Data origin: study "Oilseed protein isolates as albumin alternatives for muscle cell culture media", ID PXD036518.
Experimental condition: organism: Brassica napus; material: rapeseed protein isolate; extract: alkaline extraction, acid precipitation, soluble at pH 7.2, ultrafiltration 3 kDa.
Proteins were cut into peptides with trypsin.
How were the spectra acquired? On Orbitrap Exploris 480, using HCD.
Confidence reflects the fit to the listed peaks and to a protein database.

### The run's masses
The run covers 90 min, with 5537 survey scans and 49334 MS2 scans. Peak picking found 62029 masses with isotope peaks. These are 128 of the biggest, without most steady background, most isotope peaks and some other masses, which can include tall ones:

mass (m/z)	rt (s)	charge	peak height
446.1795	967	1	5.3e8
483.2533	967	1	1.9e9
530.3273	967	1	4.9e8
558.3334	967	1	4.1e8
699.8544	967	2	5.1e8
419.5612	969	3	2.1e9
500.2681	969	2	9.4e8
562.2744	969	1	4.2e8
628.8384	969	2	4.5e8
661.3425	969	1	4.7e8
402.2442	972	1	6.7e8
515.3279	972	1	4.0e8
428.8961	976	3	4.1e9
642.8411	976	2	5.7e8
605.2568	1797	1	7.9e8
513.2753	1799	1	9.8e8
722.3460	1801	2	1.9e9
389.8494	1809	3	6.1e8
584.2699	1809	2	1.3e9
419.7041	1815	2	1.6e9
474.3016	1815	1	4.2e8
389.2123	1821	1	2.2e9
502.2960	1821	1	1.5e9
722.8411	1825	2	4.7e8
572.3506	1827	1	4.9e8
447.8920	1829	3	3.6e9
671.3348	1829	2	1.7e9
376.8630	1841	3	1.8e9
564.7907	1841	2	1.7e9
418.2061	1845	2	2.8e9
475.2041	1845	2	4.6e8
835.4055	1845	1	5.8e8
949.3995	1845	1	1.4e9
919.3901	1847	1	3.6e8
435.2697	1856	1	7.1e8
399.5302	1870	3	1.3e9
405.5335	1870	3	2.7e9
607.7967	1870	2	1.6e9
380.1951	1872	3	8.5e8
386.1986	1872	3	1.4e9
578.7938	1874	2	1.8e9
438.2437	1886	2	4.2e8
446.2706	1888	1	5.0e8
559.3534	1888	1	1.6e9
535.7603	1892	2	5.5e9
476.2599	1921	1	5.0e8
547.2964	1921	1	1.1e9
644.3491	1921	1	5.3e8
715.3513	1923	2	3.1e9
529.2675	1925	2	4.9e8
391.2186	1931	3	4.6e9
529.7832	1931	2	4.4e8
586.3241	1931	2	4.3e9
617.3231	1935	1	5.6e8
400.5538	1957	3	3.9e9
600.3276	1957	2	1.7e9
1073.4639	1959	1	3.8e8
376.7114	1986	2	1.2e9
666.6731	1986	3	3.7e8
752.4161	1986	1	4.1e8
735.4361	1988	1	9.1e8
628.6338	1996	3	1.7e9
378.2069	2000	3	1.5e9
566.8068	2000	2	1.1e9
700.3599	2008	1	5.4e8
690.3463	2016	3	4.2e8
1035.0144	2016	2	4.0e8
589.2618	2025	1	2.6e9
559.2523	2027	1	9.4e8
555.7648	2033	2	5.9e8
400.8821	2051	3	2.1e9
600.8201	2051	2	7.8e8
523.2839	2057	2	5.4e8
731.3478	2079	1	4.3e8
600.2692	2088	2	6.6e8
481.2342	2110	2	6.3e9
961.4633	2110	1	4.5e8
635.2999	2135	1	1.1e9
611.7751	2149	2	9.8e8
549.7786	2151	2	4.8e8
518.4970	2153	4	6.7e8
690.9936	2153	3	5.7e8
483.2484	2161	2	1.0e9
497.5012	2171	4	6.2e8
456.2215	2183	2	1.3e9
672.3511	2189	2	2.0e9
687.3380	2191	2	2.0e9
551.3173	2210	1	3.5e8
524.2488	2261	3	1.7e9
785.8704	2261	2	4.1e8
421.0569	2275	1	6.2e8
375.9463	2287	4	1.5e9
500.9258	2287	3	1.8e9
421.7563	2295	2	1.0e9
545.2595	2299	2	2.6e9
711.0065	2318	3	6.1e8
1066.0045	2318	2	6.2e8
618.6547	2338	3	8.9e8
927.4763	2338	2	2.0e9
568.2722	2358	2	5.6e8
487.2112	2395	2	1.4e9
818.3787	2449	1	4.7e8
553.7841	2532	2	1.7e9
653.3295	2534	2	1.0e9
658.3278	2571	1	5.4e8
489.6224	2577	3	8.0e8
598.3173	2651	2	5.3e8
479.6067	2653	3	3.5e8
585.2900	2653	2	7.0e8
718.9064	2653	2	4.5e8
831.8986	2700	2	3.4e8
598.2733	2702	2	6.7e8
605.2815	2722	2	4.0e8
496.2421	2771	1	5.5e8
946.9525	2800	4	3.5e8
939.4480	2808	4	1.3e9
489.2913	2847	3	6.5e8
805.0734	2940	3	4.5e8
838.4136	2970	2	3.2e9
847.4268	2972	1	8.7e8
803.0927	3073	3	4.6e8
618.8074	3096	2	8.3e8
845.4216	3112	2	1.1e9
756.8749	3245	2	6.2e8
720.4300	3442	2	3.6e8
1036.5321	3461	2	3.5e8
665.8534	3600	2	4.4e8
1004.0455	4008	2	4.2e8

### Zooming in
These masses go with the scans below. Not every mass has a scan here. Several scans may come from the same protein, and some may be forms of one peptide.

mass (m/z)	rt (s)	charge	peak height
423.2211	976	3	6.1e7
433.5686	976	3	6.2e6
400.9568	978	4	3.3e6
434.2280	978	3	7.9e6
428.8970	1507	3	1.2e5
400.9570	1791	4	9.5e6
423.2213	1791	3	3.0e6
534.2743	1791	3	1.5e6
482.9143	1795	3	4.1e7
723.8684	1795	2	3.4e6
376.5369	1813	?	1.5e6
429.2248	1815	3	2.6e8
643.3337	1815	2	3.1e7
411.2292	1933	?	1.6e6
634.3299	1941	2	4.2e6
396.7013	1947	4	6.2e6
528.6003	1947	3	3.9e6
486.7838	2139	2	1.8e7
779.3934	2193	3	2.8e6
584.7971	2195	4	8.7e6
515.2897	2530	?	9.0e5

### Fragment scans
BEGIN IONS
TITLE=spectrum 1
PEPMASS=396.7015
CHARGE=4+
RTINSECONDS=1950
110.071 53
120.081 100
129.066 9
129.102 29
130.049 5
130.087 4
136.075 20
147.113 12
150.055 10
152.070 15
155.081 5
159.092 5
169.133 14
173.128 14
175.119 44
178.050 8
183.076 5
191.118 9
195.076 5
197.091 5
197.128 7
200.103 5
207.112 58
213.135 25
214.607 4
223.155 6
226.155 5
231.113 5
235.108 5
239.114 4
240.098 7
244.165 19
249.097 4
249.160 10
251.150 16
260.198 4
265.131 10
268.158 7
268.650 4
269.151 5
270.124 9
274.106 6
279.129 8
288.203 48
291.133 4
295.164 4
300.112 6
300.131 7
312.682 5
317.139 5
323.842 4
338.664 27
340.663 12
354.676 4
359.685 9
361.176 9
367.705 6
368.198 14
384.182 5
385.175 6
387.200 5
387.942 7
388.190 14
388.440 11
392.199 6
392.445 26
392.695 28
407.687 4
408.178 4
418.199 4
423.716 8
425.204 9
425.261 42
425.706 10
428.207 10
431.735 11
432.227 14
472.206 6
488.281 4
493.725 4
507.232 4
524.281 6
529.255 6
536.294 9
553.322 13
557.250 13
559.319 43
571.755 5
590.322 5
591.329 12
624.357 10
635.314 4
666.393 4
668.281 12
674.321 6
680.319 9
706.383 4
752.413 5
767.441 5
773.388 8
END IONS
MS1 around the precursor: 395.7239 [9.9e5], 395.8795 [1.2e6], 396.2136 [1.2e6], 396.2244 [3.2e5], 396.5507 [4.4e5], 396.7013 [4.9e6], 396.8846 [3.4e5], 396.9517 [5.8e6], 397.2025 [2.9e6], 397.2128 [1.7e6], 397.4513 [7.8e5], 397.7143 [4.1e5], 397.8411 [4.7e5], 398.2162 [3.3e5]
Interpreted peaks: 175.119 y1 +R | 288.203 y2 +L | 425.261 y3 +H | 213.135 y3²⁺ | 553.322 y4 +Q | 624.357 y5 +A | 312.682 y5²⁺ | 368.198 y6²⁺ +Q(-nh3) | 432.227 y7²⁺ +Q | 317.139 b2 +C(cam)R | 361.176 b5²⁺ +KEF | 425.204 b6²⁺ +Q | 536.294 y4-NH3 | 268.650 y4-NH3²⁺ | 359.685 y6-NH3²⁺ | 423.716 y7-NH3²⁺ | 300.112 b2-NH3 | 428.207 b3-NH3 | 214.607 b3-NH3²⁺ | 557.250 b4-NH3 | 279.129 b4-NH3²⁺ | 472.206 b7-NH3²⁺ | 507.232 b8-H2O²⁺ | 571.755 b9-NH3²⁺ | 392.199 precursor-H2O⁴⁺ | 392.445 precursor-NH3⁴⁺ | 155.081 int Q(-nh3)A-CO | 183.076 int Q(-nh3)A | 200.103 int AQ | 223.155 int HL-CO | 240.098 int QQ(-nh3) | 251.150 int HL | 110.071 imm H | 120.081 imm F | 392.695 precursor-NH3⁴⁺ iso1
Possible sequences:
1. C(cam)RKEFQQ(-nh3)AQHLR [70%]
2. C(cam)RKEFQ(-nh3)QAQHLR [5%]
The site of the modification is ambiguous.
Protein: Napin-3 (P80208), if the peptide is right

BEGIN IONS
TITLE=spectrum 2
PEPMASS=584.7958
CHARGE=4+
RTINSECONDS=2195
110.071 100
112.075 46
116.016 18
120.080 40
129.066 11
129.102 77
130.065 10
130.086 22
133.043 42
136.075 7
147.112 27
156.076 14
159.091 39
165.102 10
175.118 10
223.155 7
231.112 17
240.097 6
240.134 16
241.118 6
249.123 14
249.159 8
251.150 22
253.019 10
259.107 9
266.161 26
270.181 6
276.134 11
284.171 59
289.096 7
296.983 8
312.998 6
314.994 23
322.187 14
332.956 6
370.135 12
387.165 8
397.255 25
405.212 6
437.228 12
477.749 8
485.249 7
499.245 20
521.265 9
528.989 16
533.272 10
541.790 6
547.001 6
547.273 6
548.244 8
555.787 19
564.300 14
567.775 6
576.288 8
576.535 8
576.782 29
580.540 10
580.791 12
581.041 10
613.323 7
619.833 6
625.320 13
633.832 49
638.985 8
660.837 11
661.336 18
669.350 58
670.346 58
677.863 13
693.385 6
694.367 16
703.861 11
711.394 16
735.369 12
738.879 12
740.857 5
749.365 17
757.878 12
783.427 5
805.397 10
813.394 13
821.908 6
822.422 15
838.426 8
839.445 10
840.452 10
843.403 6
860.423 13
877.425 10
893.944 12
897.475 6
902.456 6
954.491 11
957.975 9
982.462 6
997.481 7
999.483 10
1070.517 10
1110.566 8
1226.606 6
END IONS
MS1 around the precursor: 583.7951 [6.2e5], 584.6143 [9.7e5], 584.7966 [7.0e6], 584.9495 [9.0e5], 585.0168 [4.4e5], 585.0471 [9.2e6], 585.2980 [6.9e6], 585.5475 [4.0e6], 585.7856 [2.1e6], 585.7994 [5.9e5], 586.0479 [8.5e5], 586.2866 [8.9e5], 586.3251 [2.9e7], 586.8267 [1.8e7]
Interpreted peaks: 147.112 y1 +K | 284.171 y2 +H | 397.255 y3 +L | 711.394 y5 +QW | 839.445 y6 +Q | 999.483 y7 +C(cam) | 1070.517 y8 +A | 1226.606 y9 +R | 670.346 y10²⁺ +L | 738.879 y11²⁺ +H | 838.426 y13²⁺ +AQ | 902.456 y14²⁺ +Q | 405.212 b3 +KEF | 533.272 b4 +Q | 661.336 b5 +Q | 860.423 b7 +AQ | 997.481 b8 +H | 499.245 b8²⁺ | 1110.566 b9 +L | 555.787 b9²⁺ | 633.832 b10²⁺ +R | 669.350 b11²⁺ +A | 749.365 b12²⁺ +C(cam) | 813.394 b13²⁺ +Q | 877.425 b14²⁺ +Q | 129.102 y1-H2O | 130.086 y1-NH3 | 266.161 y2-H2O | 694.367 y5-NH3 | 822.422 y6-NH3 | 982.462 y7-NH3 | 893.944 y14-NH3²⁺ | 957.975 y15-NH3²⁺ | 240.134 b2-H2O | 241.118 b2-NH3 | 843.403 b7-NH3 | 547.273 b9-NH3²⁺ | 625.320 b10-NH3²⁺ | 660.837 b11-NH3²⁺ | 740.857 b12-NH3²⁺ | 580.540 precursor-NH3⁴⁺ | 223.155 int HL-CO | 251.150 int HL | 276.134 int FQ | 289.096 int C(cam)Q | 437.228 int WLH | 110.071 imm H | 120.080 imm F | 133.043 imm C(cam) | 159.091 imm W | 580.791 precursor-NH3⁴⁺ iso1 | 581.041 precursor-NH3⁴⁺ iso2
Possible sequences:
1. KEFQQAQHLRAC(cam)QQWLHK [90%]
Protein: Napin-3 (P80208)
Probable second peptide in the scan: ESGGGLGGMLHR (2+, m/z 585.79): 175.118 y1 | 613.323 y5 | 783.427 y7 | 840.452 y8 | 897.475 y9 | 954.491 y10

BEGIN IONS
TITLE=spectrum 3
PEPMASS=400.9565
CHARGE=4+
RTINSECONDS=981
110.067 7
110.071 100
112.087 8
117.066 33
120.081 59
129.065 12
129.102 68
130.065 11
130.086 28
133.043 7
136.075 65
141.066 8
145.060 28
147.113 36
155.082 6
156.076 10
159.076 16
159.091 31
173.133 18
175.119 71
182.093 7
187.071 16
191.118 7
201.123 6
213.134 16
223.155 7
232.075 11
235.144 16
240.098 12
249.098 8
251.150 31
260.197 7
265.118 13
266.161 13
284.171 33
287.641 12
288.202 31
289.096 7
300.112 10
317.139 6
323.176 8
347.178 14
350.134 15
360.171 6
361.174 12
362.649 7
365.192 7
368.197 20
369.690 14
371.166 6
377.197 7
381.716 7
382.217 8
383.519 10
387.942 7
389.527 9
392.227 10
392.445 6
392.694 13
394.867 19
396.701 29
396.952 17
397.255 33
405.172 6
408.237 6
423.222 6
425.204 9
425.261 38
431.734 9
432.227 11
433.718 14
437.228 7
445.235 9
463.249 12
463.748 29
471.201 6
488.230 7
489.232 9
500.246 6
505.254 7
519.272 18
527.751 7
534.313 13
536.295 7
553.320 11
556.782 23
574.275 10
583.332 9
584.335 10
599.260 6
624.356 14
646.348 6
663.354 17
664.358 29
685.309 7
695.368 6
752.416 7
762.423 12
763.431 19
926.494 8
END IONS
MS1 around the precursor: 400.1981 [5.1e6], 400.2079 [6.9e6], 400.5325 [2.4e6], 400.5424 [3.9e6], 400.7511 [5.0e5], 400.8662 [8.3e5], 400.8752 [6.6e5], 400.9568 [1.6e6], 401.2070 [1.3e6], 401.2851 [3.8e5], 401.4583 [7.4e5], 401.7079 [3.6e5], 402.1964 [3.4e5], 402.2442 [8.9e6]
Interpreted peaks: 175.119 y1 +R | 288.202 y2 +L | 425.261 y3 +H | 213.134 y3²⁺ | 553.320 y4 +Q | 624.356 y5 +A | 752.416 y6 +Q | 317.139 b2 +C(cam)R | 445.235 b3 +K | 574.275 b4 +E | 287.641 b4²⁺ | 361.174 b5²⁺ +F | 425.204 b6²⁺ +Q | 489.232 b7²⁺ +Q | 408.237 y3-NH3 | 536.295 y4-NH3 | 368.197 y6-NH3²⁺ | 432.227 y7-NH3²⁺ | 300.112 b2-NH3 | 133.043 a1 | 396.701 precursor-NH3⁴⁺ | 110.071 imm H | 112.087 imm R-NH3 | 120.081 imm F | 396.952 precursor-NH3⁴⁺ iso1
Possible sequences:
1. C(cam)RKEFQQAQHLR [99%]
Protein: Napin-3 (P80208)
Probable second peptide in the scan: SGEYVEHHLK (3+, m/z 400.20): 145.060 b2 | 147.113 y1 | 260.197 y2 | 397.255 y3 | 534.313 y4 | 663.354 y5 | 762.423 y6

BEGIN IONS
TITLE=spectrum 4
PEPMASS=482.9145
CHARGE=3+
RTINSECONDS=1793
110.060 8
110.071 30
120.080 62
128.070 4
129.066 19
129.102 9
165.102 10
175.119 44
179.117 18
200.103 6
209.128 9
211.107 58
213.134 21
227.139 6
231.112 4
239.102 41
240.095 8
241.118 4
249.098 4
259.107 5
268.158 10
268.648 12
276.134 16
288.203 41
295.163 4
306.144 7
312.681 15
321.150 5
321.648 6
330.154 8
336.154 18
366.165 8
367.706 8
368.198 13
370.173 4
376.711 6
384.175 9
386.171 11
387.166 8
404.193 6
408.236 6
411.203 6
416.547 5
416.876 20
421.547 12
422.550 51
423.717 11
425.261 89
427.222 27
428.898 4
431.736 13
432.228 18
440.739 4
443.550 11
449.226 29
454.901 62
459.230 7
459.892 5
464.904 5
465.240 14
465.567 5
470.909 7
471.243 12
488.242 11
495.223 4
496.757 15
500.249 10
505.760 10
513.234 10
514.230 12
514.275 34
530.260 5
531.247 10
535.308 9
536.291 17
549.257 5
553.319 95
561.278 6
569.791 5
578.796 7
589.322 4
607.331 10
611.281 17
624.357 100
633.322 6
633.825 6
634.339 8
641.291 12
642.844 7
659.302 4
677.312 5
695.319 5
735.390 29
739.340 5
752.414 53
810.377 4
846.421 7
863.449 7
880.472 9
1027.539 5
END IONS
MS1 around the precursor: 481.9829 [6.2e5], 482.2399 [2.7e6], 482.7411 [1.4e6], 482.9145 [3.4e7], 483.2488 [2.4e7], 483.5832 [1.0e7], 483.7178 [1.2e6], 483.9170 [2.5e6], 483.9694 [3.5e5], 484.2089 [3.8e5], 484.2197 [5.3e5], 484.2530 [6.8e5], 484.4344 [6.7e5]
Compared with scan 3, the neutral mass is about 154.08 Da lighter. Shared peaks include that scan's y1, y2, y3, y3²⁺, y4, y5 and y6.
Interpreted peaks: 175.119 y1 +R | 288.203 y2 +L | 425.261 y3 +H | 213.134 y3²⁺ | 553.319 y4 +Q | 624.357 y5 +A | 312.681 y5²⁺ | 752.414 y6 +Q | 376.711 y6²⁺ | 880.472 y7 +Q | 440.739 y7²⁺ | 1027.539 y8 +F | 514.275 y8²⁺ | 578.796 y9²⁺ +E | 695.319 b4 | 408.236 y3-NH3 | 535.308 y4-H2O | 536.291 y4-NH3 | 268.648 y4-NH3²⁺ | 607.331 y5-NH3 | 735.390 y6-NH3 | 368.198 y6-NH3²⁺ | 863.449 y7-NH3 | 432.228 y7-NH3²⁺ | 505.760 y8-NH3²⁺ | 569.791 y9-H2O²⁺ | 549.257 b3-H2O | 677.312 b4-H2O | 200.103 int QA | 276.134 int FQ | 404.193 int FQQ | 110.071 imm H | 120.080 imm F
Possible sequences:
1. K(hex)EFQQAQHLR [90%]
Protein: Napin-3 (P80208)

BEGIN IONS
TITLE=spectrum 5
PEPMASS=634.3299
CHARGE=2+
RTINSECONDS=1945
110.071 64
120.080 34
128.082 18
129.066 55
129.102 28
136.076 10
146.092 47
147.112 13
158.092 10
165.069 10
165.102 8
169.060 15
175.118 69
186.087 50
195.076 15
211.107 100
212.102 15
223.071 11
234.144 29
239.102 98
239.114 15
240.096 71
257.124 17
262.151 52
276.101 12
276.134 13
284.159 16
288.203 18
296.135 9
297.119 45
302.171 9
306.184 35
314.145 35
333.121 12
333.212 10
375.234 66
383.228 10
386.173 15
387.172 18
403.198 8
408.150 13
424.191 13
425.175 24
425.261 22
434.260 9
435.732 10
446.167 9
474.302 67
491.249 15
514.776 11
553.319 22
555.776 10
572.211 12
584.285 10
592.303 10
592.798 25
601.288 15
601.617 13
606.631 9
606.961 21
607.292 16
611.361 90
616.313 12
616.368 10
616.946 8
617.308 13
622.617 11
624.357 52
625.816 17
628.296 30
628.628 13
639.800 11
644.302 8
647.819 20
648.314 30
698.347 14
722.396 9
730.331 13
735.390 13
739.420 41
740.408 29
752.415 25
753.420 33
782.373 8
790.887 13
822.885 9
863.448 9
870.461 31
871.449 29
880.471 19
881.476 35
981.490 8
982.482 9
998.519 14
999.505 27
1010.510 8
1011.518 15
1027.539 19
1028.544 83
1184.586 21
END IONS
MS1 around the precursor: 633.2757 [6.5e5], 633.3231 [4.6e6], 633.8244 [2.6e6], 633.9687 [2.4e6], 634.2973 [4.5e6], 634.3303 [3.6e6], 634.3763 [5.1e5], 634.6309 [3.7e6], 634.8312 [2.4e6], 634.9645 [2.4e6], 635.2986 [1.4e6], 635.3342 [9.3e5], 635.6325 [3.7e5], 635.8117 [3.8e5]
Interpreted peaks: no assignments
Possible sequences: unidentified

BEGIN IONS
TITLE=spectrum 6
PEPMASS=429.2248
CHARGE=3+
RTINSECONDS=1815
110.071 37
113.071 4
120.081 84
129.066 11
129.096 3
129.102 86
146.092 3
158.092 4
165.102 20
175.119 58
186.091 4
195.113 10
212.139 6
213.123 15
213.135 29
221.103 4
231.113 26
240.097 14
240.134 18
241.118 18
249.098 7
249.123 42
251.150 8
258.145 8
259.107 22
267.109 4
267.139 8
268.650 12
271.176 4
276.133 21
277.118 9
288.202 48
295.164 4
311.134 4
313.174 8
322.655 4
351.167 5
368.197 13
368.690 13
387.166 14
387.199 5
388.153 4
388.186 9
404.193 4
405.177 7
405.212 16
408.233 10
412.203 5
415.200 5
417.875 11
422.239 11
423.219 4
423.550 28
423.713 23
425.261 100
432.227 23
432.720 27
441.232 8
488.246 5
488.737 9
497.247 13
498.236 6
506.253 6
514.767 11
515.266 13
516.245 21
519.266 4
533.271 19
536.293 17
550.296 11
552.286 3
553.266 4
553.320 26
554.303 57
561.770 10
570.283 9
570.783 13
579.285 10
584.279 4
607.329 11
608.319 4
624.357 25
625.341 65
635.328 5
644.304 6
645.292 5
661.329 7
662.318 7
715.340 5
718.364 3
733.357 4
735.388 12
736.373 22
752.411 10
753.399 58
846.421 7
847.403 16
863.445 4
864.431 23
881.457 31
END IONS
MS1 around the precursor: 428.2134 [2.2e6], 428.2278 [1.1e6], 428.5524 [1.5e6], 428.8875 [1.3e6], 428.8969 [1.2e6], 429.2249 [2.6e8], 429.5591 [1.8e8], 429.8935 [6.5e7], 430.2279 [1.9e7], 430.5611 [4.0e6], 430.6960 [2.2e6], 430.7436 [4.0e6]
Relative to scan 4, the neutral mass is about 161.07 Da lighter. The peaks in common include that scan's y1, y2, y3 and y3²⁺.
Interpreted peaks: 175.119 y1 +R | 288.202 y2 +L | 425.261 y3 +H | 213.135 y3²⁺ | 554.303 y4 +Q(deam) | 625.341 y5 +A | 313.174 y5²⁺ | 753.399 y6 +Q | 881.457 y7 +Q | 441.232 y7²⁺ | 514.767 y8²⁺ +F | 579.285 y9²⁺ +E | 258.145 b2 +KE | 405.212 b3 +F | 533.271 b4 +Q | 267.139 b4²⁺ | 661.329 b5 +Q | 158.092 y1-NH3 | 271.176 y2-NH3 | 408.233 y3-NH3 | 536.293 y4-H2O | 608.319 y5-NH3 | 736.373 y6-NH3 | 368.690 y6-NH3²⁺ | 864.431 y7-NH3 | 432.720 y7-NH3²⁺ | 506.253 y8-NH3²⁺ | 570.283 y9-H2O²⁺ | 240.134 b2-H2O | 241.118 b2-NH3 | 387.199 b3-H2O | 388.186 b3-NH3 | 516.245 b4-NH3 | 644.304 b5-NH3 | 322.655 b5-NH3²⁺ | 715.340 b6-NH3 | 423.219 precursor-H2O³⁺ | 423.550 precursor-NH3³⁺ | 249.123 int EF-CO | 251.150 int HL | 259.107 int EF-H2O | 267.109 int Q(deam)H | 276.133 int FQ | 277.118 int EF | 387.166 int EFQ-H2O | 404.193 int FQQ | 405.177 int EFQ | 110.071 imm H | 120.081 imm F | 515.266 y8²⁺ iso1 | 570.783 y9-H2O²⁺ iso1
Possible sequences:
1. KEFQQAQ(deam)HLR [95%]
Protein: Napin-3 (P80208)

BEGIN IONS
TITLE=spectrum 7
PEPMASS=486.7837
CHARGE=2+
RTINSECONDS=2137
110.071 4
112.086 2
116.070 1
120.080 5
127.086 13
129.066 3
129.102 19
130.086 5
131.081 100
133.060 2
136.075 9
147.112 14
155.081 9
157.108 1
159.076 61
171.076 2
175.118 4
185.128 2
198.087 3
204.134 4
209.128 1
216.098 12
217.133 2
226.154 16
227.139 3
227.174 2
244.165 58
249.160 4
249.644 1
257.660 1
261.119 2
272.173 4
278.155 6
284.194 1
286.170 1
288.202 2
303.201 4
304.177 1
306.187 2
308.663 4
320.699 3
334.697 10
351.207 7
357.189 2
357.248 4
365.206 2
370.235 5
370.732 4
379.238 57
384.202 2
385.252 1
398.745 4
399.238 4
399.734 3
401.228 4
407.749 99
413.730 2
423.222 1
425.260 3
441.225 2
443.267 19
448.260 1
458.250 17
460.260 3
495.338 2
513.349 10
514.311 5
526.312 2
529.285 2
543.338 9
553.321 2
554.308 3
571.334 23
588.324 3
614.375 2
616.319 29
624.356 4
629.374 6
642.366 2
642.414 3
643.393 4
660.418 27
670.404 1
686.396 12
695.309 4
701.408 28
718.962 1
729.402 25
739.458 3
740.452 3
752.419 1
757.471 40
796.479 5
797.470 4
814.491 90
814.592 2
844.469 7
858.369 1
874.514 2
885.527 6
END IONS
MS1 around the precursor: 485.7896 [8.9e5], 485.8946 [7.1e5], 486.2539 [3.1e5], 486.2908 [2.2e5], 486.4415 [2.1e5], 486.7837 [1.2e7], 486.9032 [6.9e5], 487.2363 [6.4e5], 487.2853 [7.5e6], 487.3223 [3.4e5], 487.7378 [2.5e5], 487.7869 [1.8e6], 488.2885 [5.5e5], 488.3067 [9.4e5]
Interpreted peaks: 147.112 y1 +K | 244.165 y2 +P | 357.248 y3 +I | 513.349 y4 +R | 660.418 y5 +F | 757.471 y6 +P | 379.238 y6²⁺ | 814.491 y7 +G | 407.749 y7²⁺ | 885.527 y8 +A | 443.267 y8²⁺ | 159.076 b2 +SA | 216.098 b3 +G | 616.319 b6 +PFR | 308.663 b6²⁺ | 729.402 b7 +I | 365.206 b7²⁺ | 413.730 b8²⁺ +P | 129.102 y1-H2O | 130.086 y1-NH3 | 226.154 y2-H2O | 227.139 y2-NH3 | 495.338 y4-H2O | 643.393 y5-NH3 | 797.470 y7-NH3 | 399.238 y7-NH3²⁺ | 198.087 b3-H2O | 131.081 a2 | 588.324 a6 | 701.408 a7 | 127.086 int GP-CO | 129.066 int AG | 155.081 int GP | 304.177 int FR | 401.228 int PFR | 458.250 int GPFR | 514.311 int PFRI | 112.086 imm R-NH3 | 120.080 imm F
Possible sequences:
1. SAGPFRIPK [99%]
Protein: Napin-3 (P80208)

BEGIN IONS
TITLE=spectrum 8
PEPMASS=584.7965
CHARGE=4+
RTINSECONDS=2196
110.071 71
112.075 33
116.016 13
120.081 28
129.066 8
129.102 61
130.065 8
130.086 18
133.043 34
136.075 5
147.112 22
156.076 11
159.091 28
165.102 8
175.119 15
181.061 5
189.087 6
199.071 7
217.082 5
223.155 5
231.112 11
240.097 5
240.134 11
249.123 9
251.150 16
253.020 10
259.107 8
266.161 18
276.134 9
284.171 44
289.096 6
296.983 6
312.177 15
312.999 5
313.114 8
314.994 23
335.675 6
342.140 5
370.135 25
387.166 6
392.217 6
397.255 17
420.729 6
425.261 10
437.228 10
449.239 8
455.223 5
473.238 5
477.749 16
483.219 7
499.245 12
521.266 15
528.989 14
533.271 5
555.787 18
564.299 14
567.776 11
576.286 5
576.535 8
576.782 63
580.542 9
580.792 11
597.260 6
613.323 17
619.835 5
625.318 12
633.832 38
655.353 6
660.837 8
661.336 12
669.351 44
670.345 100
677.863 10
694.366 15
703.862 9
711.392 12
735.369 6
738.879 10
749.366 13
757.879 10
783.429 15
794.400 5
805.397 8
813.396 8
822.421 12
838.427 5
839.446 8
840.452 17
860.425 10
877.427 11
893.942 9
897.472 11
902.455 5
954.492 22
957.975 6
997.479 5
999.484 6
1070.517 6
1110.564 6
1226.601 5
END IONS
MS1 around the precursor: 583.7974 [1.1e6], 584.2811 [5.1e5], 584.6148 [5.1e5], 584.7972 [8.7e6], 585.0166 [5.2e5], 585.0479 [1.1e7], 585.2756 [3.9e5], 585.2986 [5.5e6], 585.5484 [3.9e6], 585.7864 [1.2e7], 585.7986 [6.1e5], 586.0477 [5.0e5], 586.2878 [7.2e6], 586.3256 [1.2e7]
The same precursor as scan 2 and at about the same time. Recurring here: that scan's y6, y7, y8, y9, y10²⁺, y11²⁺, y13²⁺ and y14²⁺.
Interpreted peaks: 147.112 y1 +K | 284.171 y2 +H | 397.255 y3 +L | 711.392 y5 +QW | 839.446 y6 +Q | 999.484 y7 +C(cam) | 1070.517 y8 +A | 1226.601 y9 +R | 670.345 y10²⁺ +L | 738.879 y11²⁺ +H | 838.427 y13²⁺ +AQ | 902.455 y14²⁺ +Q | 533.271 b4 | 661.336 b5 +Q | 860.425 b7 +AQ | 997.479 b8 +H | 499.245 b8²⁺ | 1110.564 b9 +L | 555.787 b9²⁺ | 633.832 b10²⁺ +R | 669.351 b11²⁺ +A | 749.366 b12²⁺ +C(cam) | 813.396 b13²⁺ +Q | 877.427 b14²⁺ +Q | 129.102 y1-H2O | 130.086 y1-NH3 | 266.161 y2-H2O | 694.366 y5-NH3 | 822.421 y6-NH3 | 794.400 y12-NH3²⁺ | 893.942 y14-NH3²⁺ | 957.975 y15-NH3²⁺ | 240.134 b2-H2O | 625.318 b10-NH3²⁺ | 660.837 b11-NH3²⁺ | 580.542 precursor-NH3⁴⁺ | 223.155 int HL-CO | 251.150 int HL | 276.134 int FQ | 289.096 int C(cam)Q | 437.228 int WLH | 110.071 imm H | 120.081 imm F | 133.043 imm C(cam) | 159.091 imm W | 580.792 precursor-NH3⁴⁺ iso1
Possible sequences:
1. KEFQQAQHLRAC(cam)QQWLHK [90%]
Protein: Napin-3 (P80208)
Probable second peptide in the scan: ESGGGLGGMLHR (2+, m/z 585.79): 175.119 y1 | 217.082 b2 | 312.177 y2 | 425.261 y3 | 613.323 y5 | 783.429 y7 | 840.452 y8 | 897.472 y9 | 954.492 y10

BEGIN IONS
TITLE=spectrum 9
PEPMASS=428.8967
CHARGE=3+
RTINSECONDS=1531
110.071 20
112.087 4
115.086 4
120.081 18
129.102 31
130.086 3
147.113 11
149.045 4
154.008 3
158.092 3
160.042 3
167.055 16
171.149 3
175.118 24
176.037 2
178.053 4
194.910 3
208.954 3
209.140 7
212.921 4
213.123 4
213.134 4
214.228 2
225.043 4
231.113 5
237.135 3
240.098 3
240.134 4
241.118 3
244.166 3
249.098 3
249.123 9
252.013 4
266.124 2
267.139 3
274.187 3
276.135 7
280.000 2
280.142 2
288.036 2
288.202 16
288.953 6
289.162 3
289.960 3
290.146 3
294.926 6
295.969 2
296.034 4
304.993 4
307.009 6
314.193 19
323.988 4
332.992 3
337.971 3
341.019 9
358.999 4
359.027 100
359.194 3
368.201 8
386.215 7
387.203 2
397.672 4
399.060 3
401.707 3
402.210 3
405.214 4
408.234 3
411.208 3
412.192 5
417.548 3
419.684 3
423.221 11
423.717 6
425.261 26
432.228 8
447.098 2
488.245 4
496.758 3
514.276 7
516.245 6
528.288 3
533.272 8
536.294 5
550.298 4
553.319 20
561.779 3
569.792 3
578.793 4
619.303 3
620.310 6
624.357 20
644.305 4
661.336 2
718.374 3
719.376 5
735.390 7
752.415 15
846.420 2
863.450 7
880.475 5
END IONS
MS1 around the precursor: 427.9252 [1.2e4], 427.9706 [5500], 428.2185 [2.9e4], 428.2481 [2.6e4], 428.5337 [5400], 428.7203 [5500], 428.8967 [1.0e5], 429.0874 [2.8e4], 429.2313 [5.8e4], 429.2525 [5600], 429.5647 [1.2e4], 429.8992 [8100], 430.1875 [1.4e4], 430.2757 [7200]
Against scan 6, the neutral mass is about 0.98 Da lighter. The peaks in common include that scan's b3, b4, b4²⁺, b5, y1, y2, y3 and y3²⁺. Shifted by that mass, divided by the ion's charge: scan 6's y4 to 553.319, y5 to 624.357, y6 to 752.415, y7 to 880.475, y8²⁺ to 514.276.
Interpreted peaks: 175.118 y1 +R | 288.202 y2 +L | 425.261 y3 +H | 213.134 y3²⁺ | 553.319 y4 +Q | 624.357 y5 +A | 752.415 y6 +Q | 880.475 y7 +Q | 514.276 y8²⁺ +F | 578.793 y9²⁺ +E | 405.214 b3 +KEF | 533.272 b4 +Q | 267.139 b4²⁺ | 661.336 b5 +Q | 158.092 y1-NH3 | 408.234 y3-NH3 | 536.294 y4-NH3 | 735.390 y6-NH3 | 368.201 y6-NH3²⁺ | 863.450 y7-NH3 | 432.228 y7-NH3²⁺ | 569.792 y9-H2O²⁺ | 240.134 b2-H2O | 241.118 b2-NH3 | 387.203 b3-H2O | 516.245 b4-NH3 | 644.305 b5-NH3 | 423.221 precursor-NH3³⁺ | 110.071 imm H | 112.087 imm R-NH3 | 120.081 imm F
Possible sequences:
1. KEFQQAQHLR [99%]
Protein: Napin-3 (P80208)

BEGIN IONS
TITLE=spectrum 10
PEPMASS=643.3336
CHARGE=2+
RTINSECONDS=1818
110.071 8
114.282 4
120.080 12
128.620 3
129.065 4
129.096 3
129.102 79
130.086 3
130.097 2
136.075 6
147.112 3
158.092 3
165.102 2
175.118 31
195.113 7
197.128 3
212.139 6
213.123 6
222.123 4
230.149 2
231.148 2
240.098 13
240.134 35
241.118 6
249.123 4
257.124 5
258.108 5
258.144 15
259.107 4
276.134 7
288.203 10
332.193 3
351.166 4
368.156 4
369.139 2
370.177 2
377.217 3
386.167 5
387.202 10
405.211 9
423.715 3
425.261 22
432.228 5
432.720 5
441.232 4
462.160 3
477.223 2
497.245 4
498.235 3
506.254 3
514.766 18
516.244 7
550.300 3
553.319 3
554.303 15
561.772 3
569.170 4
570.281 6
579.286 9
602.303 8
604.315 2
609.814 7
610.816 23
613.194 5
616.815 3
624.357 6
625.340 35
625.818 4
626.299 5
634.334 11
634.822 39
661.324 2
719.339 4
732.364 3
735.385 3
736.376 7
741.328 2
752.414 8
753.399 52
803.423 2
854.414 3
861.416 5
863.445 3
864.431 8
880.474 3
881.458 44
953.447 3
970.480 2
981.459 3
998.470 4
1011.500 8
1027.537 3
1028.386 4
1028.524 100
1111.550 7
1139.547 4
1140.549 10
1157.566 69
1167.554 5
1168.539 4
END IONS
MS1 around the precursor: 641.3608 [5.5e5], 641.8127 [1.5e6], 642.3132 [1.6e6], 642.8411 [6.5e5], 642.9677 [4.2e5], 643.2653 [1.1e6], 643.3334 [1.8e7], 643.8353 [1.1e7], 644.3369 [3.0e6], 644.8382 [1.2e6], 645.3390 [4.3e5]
Same neutral mass as scan 6, at another charge and at about the same time. Shared peaks include scan 6's y3, y4, y5, y6, y7, y7²⁺, y8²⁺ and y9²⁺.
Interpreted peaks: 175.118 y1 +R | 288.203 y2 +L | 425.261 y3 +H | 554.303 y4 +Q(deam) | 625.340 y5 +A | 753.399 y6 +Q | 881.458 y7 +Q | 441.232 y7²⁺ | 1028.524 y8 +F | 514.766 y8²⁺ | 1157.566 y9 +E | 579.286 y9²⁺ | 258.144 b2 +KE | 405.211 b3 +F | 661.324 b5 +QQ | 732.364 b6 +A | 998.470 b8 +Q(deam)H | 1111.550 b9 +L | 158.092 y1-NH3 | 736.376 y6-NH3 | 864.431 y7-NH3 | 432.720 y7-NH3²⁺ | 1011.500 y8-NH3 | 506.254 y8-NH3²⁺ | 1139.547 y9-H2O | 1140.549 y9-NH3 | 570.281 y9-H2O²⁺ | 240.134 b2-H2O | 241.118 b2-NH3 | 387.202 b3-H2O | 516.244 b4-NH3 | 230.149 a2 | 377.217 a3 | 634.334 precursor-H2O²⁺ | 634.822 precursor-NH3²⁺ | 257.124 int QQ | 276.134 int FQ | 110.071 imm H | 120.080 imm F
Possible sequences:
1. KEFQQAQ(deam)HLR [99%]
Protein: Napin-3 (P80208)

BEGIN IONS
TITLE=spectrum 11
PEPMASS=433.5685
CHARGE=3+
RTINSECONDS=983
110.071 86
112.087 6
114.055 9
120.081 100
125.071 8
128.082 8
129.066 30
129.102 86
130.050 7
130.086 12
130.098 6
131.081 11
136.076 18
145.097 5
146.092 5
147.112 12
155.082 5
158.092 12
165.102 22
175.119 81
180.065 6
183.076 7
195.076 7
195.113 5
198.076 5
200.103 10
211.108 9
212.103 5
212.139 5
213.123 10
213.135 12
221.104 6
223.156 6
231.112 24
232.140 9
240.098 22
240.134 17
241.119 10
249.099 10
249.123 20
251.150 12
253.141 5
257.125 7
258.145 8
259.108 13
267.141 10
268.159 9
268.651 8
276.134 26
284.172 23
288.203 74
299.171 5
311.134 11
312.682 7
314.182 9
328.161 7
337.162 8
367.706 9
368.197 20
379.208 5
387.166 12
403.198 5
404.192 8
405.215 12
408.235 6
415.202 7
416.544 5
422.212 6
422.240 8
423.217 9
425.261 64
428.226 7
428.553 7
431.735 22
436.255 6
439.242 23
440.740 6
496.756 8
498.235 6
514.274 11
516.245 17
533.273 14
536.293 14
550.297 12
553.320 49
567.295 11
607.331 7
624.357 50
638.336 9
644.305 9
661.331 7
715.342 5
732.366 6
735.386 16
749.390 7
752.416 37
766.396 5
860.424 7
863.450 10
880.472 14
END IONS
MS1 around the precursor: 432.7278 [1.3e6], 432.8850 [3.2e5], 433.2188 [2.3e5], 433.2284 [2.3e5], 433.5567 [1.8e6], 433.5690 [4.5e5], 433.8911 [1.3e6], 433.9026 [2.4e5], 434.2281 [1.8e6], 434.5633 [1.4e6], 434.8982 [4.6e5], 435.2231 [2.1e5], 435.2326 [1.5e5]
Interpreted peaks: 175.119 y1 +R | 288.203 y2 +L | 425.261 y3 +H | 213.135 y3²⁺ | 553.320 y4 +Q | 624.357 y5 +A | 312.682 y5²⁺ | 752.416 y6 +Q | 880.472 y7 +Q | 440.740 y7²⁺ | 514.274 y8²⁺ +F | 158.092 y1-NH3 | 408.235 y3-NH3 | 536.293 y4-NH3 | 268.651 y4-NH3²⁺ | 607.331 y5-NH3 | 735.386 y6-NH3 | 368.197 y6-NH3²⁺ | 863.450 y7-NH3 | 200.103 int QA | 223.156 int HL-CO | 251.150 int HL | 257.125 int QQ | 276.134 int FQ | 328.161 int QQA | 337.162 int AQH | 379.208 int QHL | 404.192 int FQQ | 110.071 imm H | 112.087 imm R-NH3 | 120.081 imm F
Possible sequences:
1. KE(me)FQQAQHLR [30%]
Protein: Napin-3 (P80208), if the peptide is right

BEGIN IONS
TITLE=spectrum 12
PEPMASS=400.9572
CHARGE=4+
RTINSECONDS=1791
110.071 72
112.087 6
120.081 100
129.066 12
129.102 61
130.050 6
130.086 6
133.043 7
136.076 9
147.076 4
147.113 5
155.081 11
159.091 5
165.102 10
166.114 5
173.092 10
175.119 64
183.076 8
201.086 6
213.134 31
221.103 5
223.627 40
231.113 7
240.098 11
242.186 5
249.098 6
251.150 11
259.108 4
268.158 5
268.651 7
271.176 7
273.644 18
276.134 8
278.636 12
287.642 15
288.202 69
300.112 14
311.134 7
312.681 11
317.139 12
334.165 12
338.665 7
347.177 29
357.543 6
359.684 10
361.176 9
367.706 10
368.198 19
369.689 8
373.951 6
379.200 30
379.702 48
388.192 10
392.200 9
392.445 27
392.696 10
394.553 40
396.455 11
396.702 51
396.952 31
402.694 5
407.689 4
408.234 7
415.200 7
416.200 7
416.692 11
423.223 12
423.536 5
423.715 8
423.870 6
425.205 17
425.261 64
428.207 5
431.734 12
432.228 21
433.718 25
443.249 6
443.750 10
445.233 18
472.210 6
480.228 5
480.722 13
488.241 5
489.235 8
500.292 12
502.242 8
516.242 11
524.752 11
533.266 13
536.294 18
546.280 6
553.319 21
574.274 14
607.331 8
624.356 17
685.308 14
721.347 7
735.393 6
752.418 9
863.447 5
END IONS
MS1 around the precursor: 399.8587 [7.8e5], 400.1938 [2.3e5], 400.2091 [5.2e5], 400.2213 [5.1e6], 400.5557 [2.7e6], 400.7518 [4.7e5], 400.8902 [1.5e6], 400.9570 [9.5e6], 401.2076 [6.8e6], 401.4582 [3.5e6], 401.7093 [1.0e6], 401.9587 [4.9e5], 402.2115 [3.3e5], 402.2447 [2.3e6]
Same precursor as scan 3, but 14 min later. Shared peaks include that scan's b7²⁺, y1, y2, y3, y3²⁺, y4, y5 and y6.
Interpreted peaks: 175.119 y1 +R | 288.202 y2 +L | 425.261 y3 +H | 213.134 y3²⁺ | 553.319 y4 +Q | 624.356 y5 +A | 312.681 y5²⁺ | 752.418 y6 +Q | 317.139 b2 +C(cam)R | 445.233 b3 +K | 574.274 b4 +E | 287.642 b4²⁺ | 721.347 b5 +F | 361.176 b5²⁺ | 425.205 b6²⁺ +Q | 489.235 b7²⁺ +Q | 524.752 b8²⁺ +A | 271.176 y2-NH3 | 408.234 y3-NH3 | 536.294 y4-NH3 | 268.651 y4-NH3²⁺ | 607.331 y5-NH3 | 735.393 y6-NH3 | 368.198 y6-NH3²⁺ | 863.447 y7-NH3 | 432.228 y7-NH3²⁺ | 300.112 b2-NH3 | 428.207 b3-NH3 | 278.636 b4-H2O²⁺ | 416.200 b6-H2O²⁺ | 416.692 b6-NH3²⁺ | 480.228 b7-H2O²⁺ | 480.722 b7-NH3²⁺ | 516.242 b8-NH3²⁺ | 133.043 a1 | 546.280 a4 | 396.455 precursor-H2O⁴⁺ | 396.702 precursor-NH3⁴⁺ | 251.150 int HL | 276.134 int FQ | 110.071 imm H | 112.087 imm R-NH3 | 120.081 imm F | 396.952 precursor-NH3⁴⁺ iso1
Possible sequences:
1. C(cam)RKEFQQAQHLR [99%]
Protein: Napin-3 (P80208)

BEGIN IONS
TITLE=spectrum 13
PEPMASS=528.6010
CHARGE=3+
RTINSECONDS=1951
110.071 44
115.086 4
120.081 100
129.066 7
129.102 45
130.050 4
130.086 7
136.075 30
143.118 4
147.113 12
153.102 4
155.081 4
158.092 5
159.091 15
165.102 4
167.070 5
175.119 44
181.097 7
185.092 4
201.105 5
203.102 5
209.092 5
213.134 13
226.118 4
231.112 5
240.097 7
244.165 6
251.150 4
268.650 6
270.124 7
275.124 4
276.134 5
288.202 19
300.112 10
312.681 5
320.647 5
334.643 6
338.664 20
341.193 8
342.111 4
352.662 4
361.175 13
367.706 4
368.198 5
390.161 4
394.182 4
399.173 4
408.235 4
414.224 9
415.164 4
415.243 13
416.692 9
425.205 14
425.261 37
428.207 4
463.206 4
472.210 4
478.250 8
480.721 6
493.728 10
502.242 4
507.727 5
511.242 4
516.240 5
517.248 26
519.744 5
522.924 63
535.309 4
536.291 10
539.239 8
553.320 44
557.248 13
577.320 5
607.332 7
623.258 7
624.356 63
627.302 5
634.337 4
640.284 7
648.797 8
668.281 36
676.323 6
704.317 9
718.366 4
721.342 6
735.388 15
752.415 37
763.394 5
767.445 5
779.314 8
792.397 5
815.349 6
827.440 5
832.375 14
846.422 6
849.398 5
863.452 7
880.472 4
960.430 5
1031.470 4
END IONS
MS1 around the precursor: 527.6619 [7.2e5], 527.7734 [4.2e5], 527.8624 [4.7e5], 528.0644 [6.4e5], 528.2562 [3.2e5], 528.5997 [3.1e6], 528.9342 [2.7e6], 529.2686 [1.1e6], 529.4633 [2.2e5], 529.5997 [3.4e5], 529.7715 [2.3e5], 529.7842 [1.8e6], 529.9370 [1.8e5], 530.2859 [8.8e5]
Compared with scan 3, the neutral mass is about 17.02 Da lighter. Recurring here: scan 3's y1, y2, y3, y3²⁺, y4, y5 and y6. Moved by the same mass, divided by the ion's charge: scan 3's b4 to 557.248, b5²⁺ to 352.662, b6²⁺ to 416.692, b7²⁺ to 480.721.
Interpreted peaks: 175.119 y1 +R | 288.202 y2 +L | 425.261 y3 +H | 213.134 y3²⁺ | 553.320 y4 +Q | 624.356 y5 +A | 312.681 y5²⁺ | 752.415 y6 +Q | 880.472 y7 +Q | 300.112 b2 +C(pyrocam)R | 428.207 b3 +K | 557.248 b4 +E | 704.317 b5 +F | 352.662 b5²⁺ | 832.375 b6 +Q | 416.692 b6²⁺ | 960.430 b7 +Q | 480.721 b7²⁺ | 1031.470 b8 +A | 516.240 b8²⁺ | 648.797 b10²⁺ +QH | 158.092 y1-NH3 | 408.235 y3-NH3 | 535.309 y4-H2O | 536.291 y4-NH3 | 268.650 y4-NH3²⁺ | 607.332 y5-NH3 | 735.388 y6-NH3 | 368.198 y6-NH3²⁺ | 863.452 y7-NH3 | 539.239 b4-H2O | 270.124 b4-H2O²⁺ | 815.349 b6-NH3 | 472.210 b7-NH3²⁺ | 507.727 b8-NH3²⁺ | 640.284 b10-NH3²⁺ | 676.323 a5 | 522.924 precursor-NH3³⁺ | 792.397 precursor²⁺ | 251.150 int HL | 276.134 int FQ | 110.071 imm H | 120.081 imm F
Possible sequences:
1. C(pyrocam)RKEFQQAQHLR [75%]
Protein: Napin-3 (P80208), if the peptide is right

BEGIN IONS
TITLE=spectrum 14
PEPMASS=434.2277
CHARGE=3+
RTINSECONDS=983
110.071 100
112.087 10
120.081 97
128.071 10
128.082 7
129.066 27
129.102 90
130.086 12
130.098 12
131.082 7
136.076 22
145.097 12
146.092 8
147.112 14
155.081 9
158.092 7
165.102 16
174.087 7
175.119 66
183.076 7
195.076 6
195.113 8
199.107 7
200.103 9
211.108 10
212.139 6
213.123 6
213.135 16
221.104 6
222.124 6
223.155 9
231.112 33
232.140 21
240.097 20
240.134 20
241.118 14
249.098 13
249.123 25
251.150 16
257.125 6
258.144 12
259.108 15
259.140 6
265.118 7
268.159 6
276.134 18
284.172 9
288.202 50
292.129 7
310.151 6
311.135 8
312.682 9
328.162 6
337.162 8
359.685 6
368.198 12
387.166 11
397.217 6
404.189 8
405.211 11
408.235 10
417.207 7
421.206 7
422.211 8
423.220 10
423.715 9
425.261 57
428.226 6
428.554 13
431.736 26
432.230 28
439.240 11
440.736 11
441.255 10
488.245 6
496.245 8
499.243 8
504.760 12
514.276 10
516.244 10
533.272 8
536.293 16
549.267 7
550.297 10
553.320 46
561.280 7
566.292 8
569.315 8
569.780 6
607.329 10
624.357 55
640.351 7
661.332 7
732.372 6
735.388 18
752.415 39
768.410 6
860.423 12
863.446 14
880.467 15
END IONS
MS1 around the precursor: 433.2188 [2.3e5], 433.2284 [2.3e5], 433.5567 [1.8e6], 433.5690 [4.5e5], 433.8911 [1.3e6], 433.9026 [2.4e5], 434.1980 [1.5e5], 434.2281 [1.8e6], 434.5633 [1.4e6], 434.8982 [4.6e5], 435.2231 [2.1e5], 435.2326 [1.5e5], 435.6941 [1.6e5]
Interpreted peaks: no assignments
Possible sequences: unidentified

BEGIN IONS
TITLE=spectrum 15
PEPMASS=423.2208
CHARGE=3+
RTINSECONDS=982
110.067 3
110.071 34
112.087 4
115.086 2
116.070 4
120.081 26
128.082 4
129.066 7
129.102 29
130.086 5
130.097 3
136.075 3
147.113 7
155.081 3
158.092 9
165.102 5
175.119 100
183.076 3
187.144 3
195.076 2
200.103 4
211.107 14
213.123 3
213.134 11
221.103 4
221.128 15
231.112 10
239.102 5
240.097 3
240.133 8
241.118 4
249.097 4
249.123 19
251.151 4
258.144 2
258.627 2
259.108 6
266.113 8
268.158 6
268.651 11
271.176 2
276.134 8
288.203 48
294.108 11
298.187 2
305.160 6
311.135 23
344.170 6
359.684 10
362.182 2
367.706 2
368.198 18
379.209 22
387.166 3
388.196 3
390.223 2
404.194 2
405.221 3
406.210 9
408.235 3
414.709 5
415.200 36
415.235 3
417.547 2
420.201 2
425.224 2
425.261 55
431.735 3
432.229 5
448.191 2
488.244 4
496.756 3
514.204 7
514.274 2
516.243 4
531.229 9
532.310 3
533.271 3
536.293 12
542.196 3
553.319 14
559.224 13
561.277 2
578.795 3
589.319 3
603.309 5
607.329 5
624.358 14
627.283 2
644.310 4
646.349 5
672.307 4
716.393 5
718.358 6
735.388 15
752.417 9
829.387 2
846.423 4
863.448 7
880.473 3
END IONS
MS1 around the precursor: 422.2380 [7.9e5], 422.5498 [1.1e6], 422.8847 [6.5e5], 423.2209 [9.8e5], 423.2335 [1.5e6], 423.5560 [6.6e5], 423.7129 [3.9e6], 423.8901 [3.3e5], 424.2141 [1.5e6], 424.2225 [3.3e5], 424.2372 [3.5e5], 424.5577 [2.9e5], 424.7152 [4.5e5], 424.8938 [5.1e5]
Interpreted peaks: no assignments
Possible sequences: not identified

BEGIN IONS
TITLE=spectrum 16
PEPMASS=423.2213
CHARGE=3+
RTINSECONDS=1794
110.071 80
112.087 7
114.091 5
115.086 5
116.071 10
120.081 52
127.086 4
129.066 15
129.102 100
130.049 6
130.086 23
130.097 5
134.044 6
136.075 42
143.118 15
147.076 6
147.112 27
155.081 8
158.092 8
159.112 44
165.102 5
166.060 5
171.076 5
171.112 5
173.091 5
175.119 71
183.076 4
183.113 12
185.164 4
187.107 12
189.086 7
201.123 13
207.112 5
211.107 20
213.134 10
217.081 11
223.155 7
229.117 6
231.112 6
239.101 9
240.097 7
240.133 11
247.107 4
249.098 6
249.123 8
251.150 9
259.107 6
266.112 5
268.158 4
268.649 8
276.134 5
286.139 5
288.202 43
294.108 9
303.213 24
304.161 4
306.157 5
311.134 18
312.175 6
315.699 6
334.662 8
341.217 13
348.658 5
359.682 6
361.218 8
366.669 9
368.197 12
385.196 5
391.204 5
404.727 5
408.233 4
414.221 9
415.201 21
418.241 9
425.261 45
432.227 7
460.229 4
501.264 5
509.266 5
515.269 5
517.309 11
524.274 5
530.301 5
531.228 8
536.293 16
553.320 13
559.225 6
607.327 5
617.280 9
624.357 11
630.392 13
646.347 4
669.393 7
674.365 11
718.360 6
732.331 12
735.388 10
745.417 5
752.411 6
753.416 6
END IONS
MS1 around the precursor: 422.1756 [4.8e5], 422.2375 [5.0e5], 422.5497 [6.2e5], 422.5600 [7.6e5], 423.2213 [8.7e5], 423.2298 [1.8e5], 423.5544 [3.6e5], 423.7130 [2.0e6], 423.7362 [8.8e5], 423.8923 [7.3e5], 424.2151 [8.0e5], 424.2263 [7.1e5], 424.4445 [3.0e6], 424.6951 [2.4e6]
Interpreted peaks: no assignments
Possible sequences: unidentified

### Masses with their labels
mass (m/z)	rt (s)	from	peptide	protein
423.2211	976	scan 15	not assigned	-
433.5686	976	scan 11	KE(me)FQQAQHLR (only a guess)	Napin-3 (P80208), if the peptide is right
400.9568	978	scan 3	C(cam)RKEFQQAQHLR	Napin-3 (P80208)
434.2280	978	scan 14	not assigned	-
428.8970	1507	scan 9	KEFQQAQHLR	Napin-3 (P80208)
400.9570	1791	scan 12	C(cam)RKEFQQAQHLR	Napin-3 (P80208)
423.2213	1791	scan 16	not assigned	-
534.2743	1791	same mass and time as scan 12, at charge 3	C(cam)RKEFQQAQHLR	Napin-3 (P80208)
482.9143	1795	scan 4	K(hex)EFQQAQHLR	Napin-3 (P80208)
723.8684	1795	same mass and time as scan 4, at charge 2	K(hex)EFQQAQHLR	Napin-3 (P80208)
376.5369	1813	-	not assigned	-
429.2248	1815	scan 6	KEFQQAQ(deam)HLR	Napin-3 (P80208)
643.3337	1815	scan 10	KEFQQAQ(deam)HLR	Napin-3 (P80208)
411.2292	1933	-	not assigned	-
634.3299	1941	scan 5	not assigned	-
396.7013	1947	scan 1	C(cam)RKEFQQ(-nh3)AQHLR (uncertain)	Napin-3 (P80208), if the peptide is right
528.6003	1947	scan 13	C(pyrocam)RKEFQQAQHLR (uncertain)	Napin-3 (P80208), if the peptide is right
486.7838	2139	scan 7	SAGPFRIPK	Napin-3 (P80208)
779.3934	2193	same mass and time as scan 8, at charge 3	KEFQQAQHLRAC(cam)QQWLHK	Napin-3 (P80208)
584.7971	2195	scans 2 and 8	KEFQQAQHLRAC(cam)QQWLHK	Napin-3 (P80208)
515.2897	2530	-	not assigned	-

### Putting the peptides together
- Scans 2, 3, 4, 6, 7, 8, 9, 10 and 12: 4 peptides of Napin-3 (P80208). These scans cover residues 1-29 of its 125 residues. Scans 1, 11 and 13 may belong here too.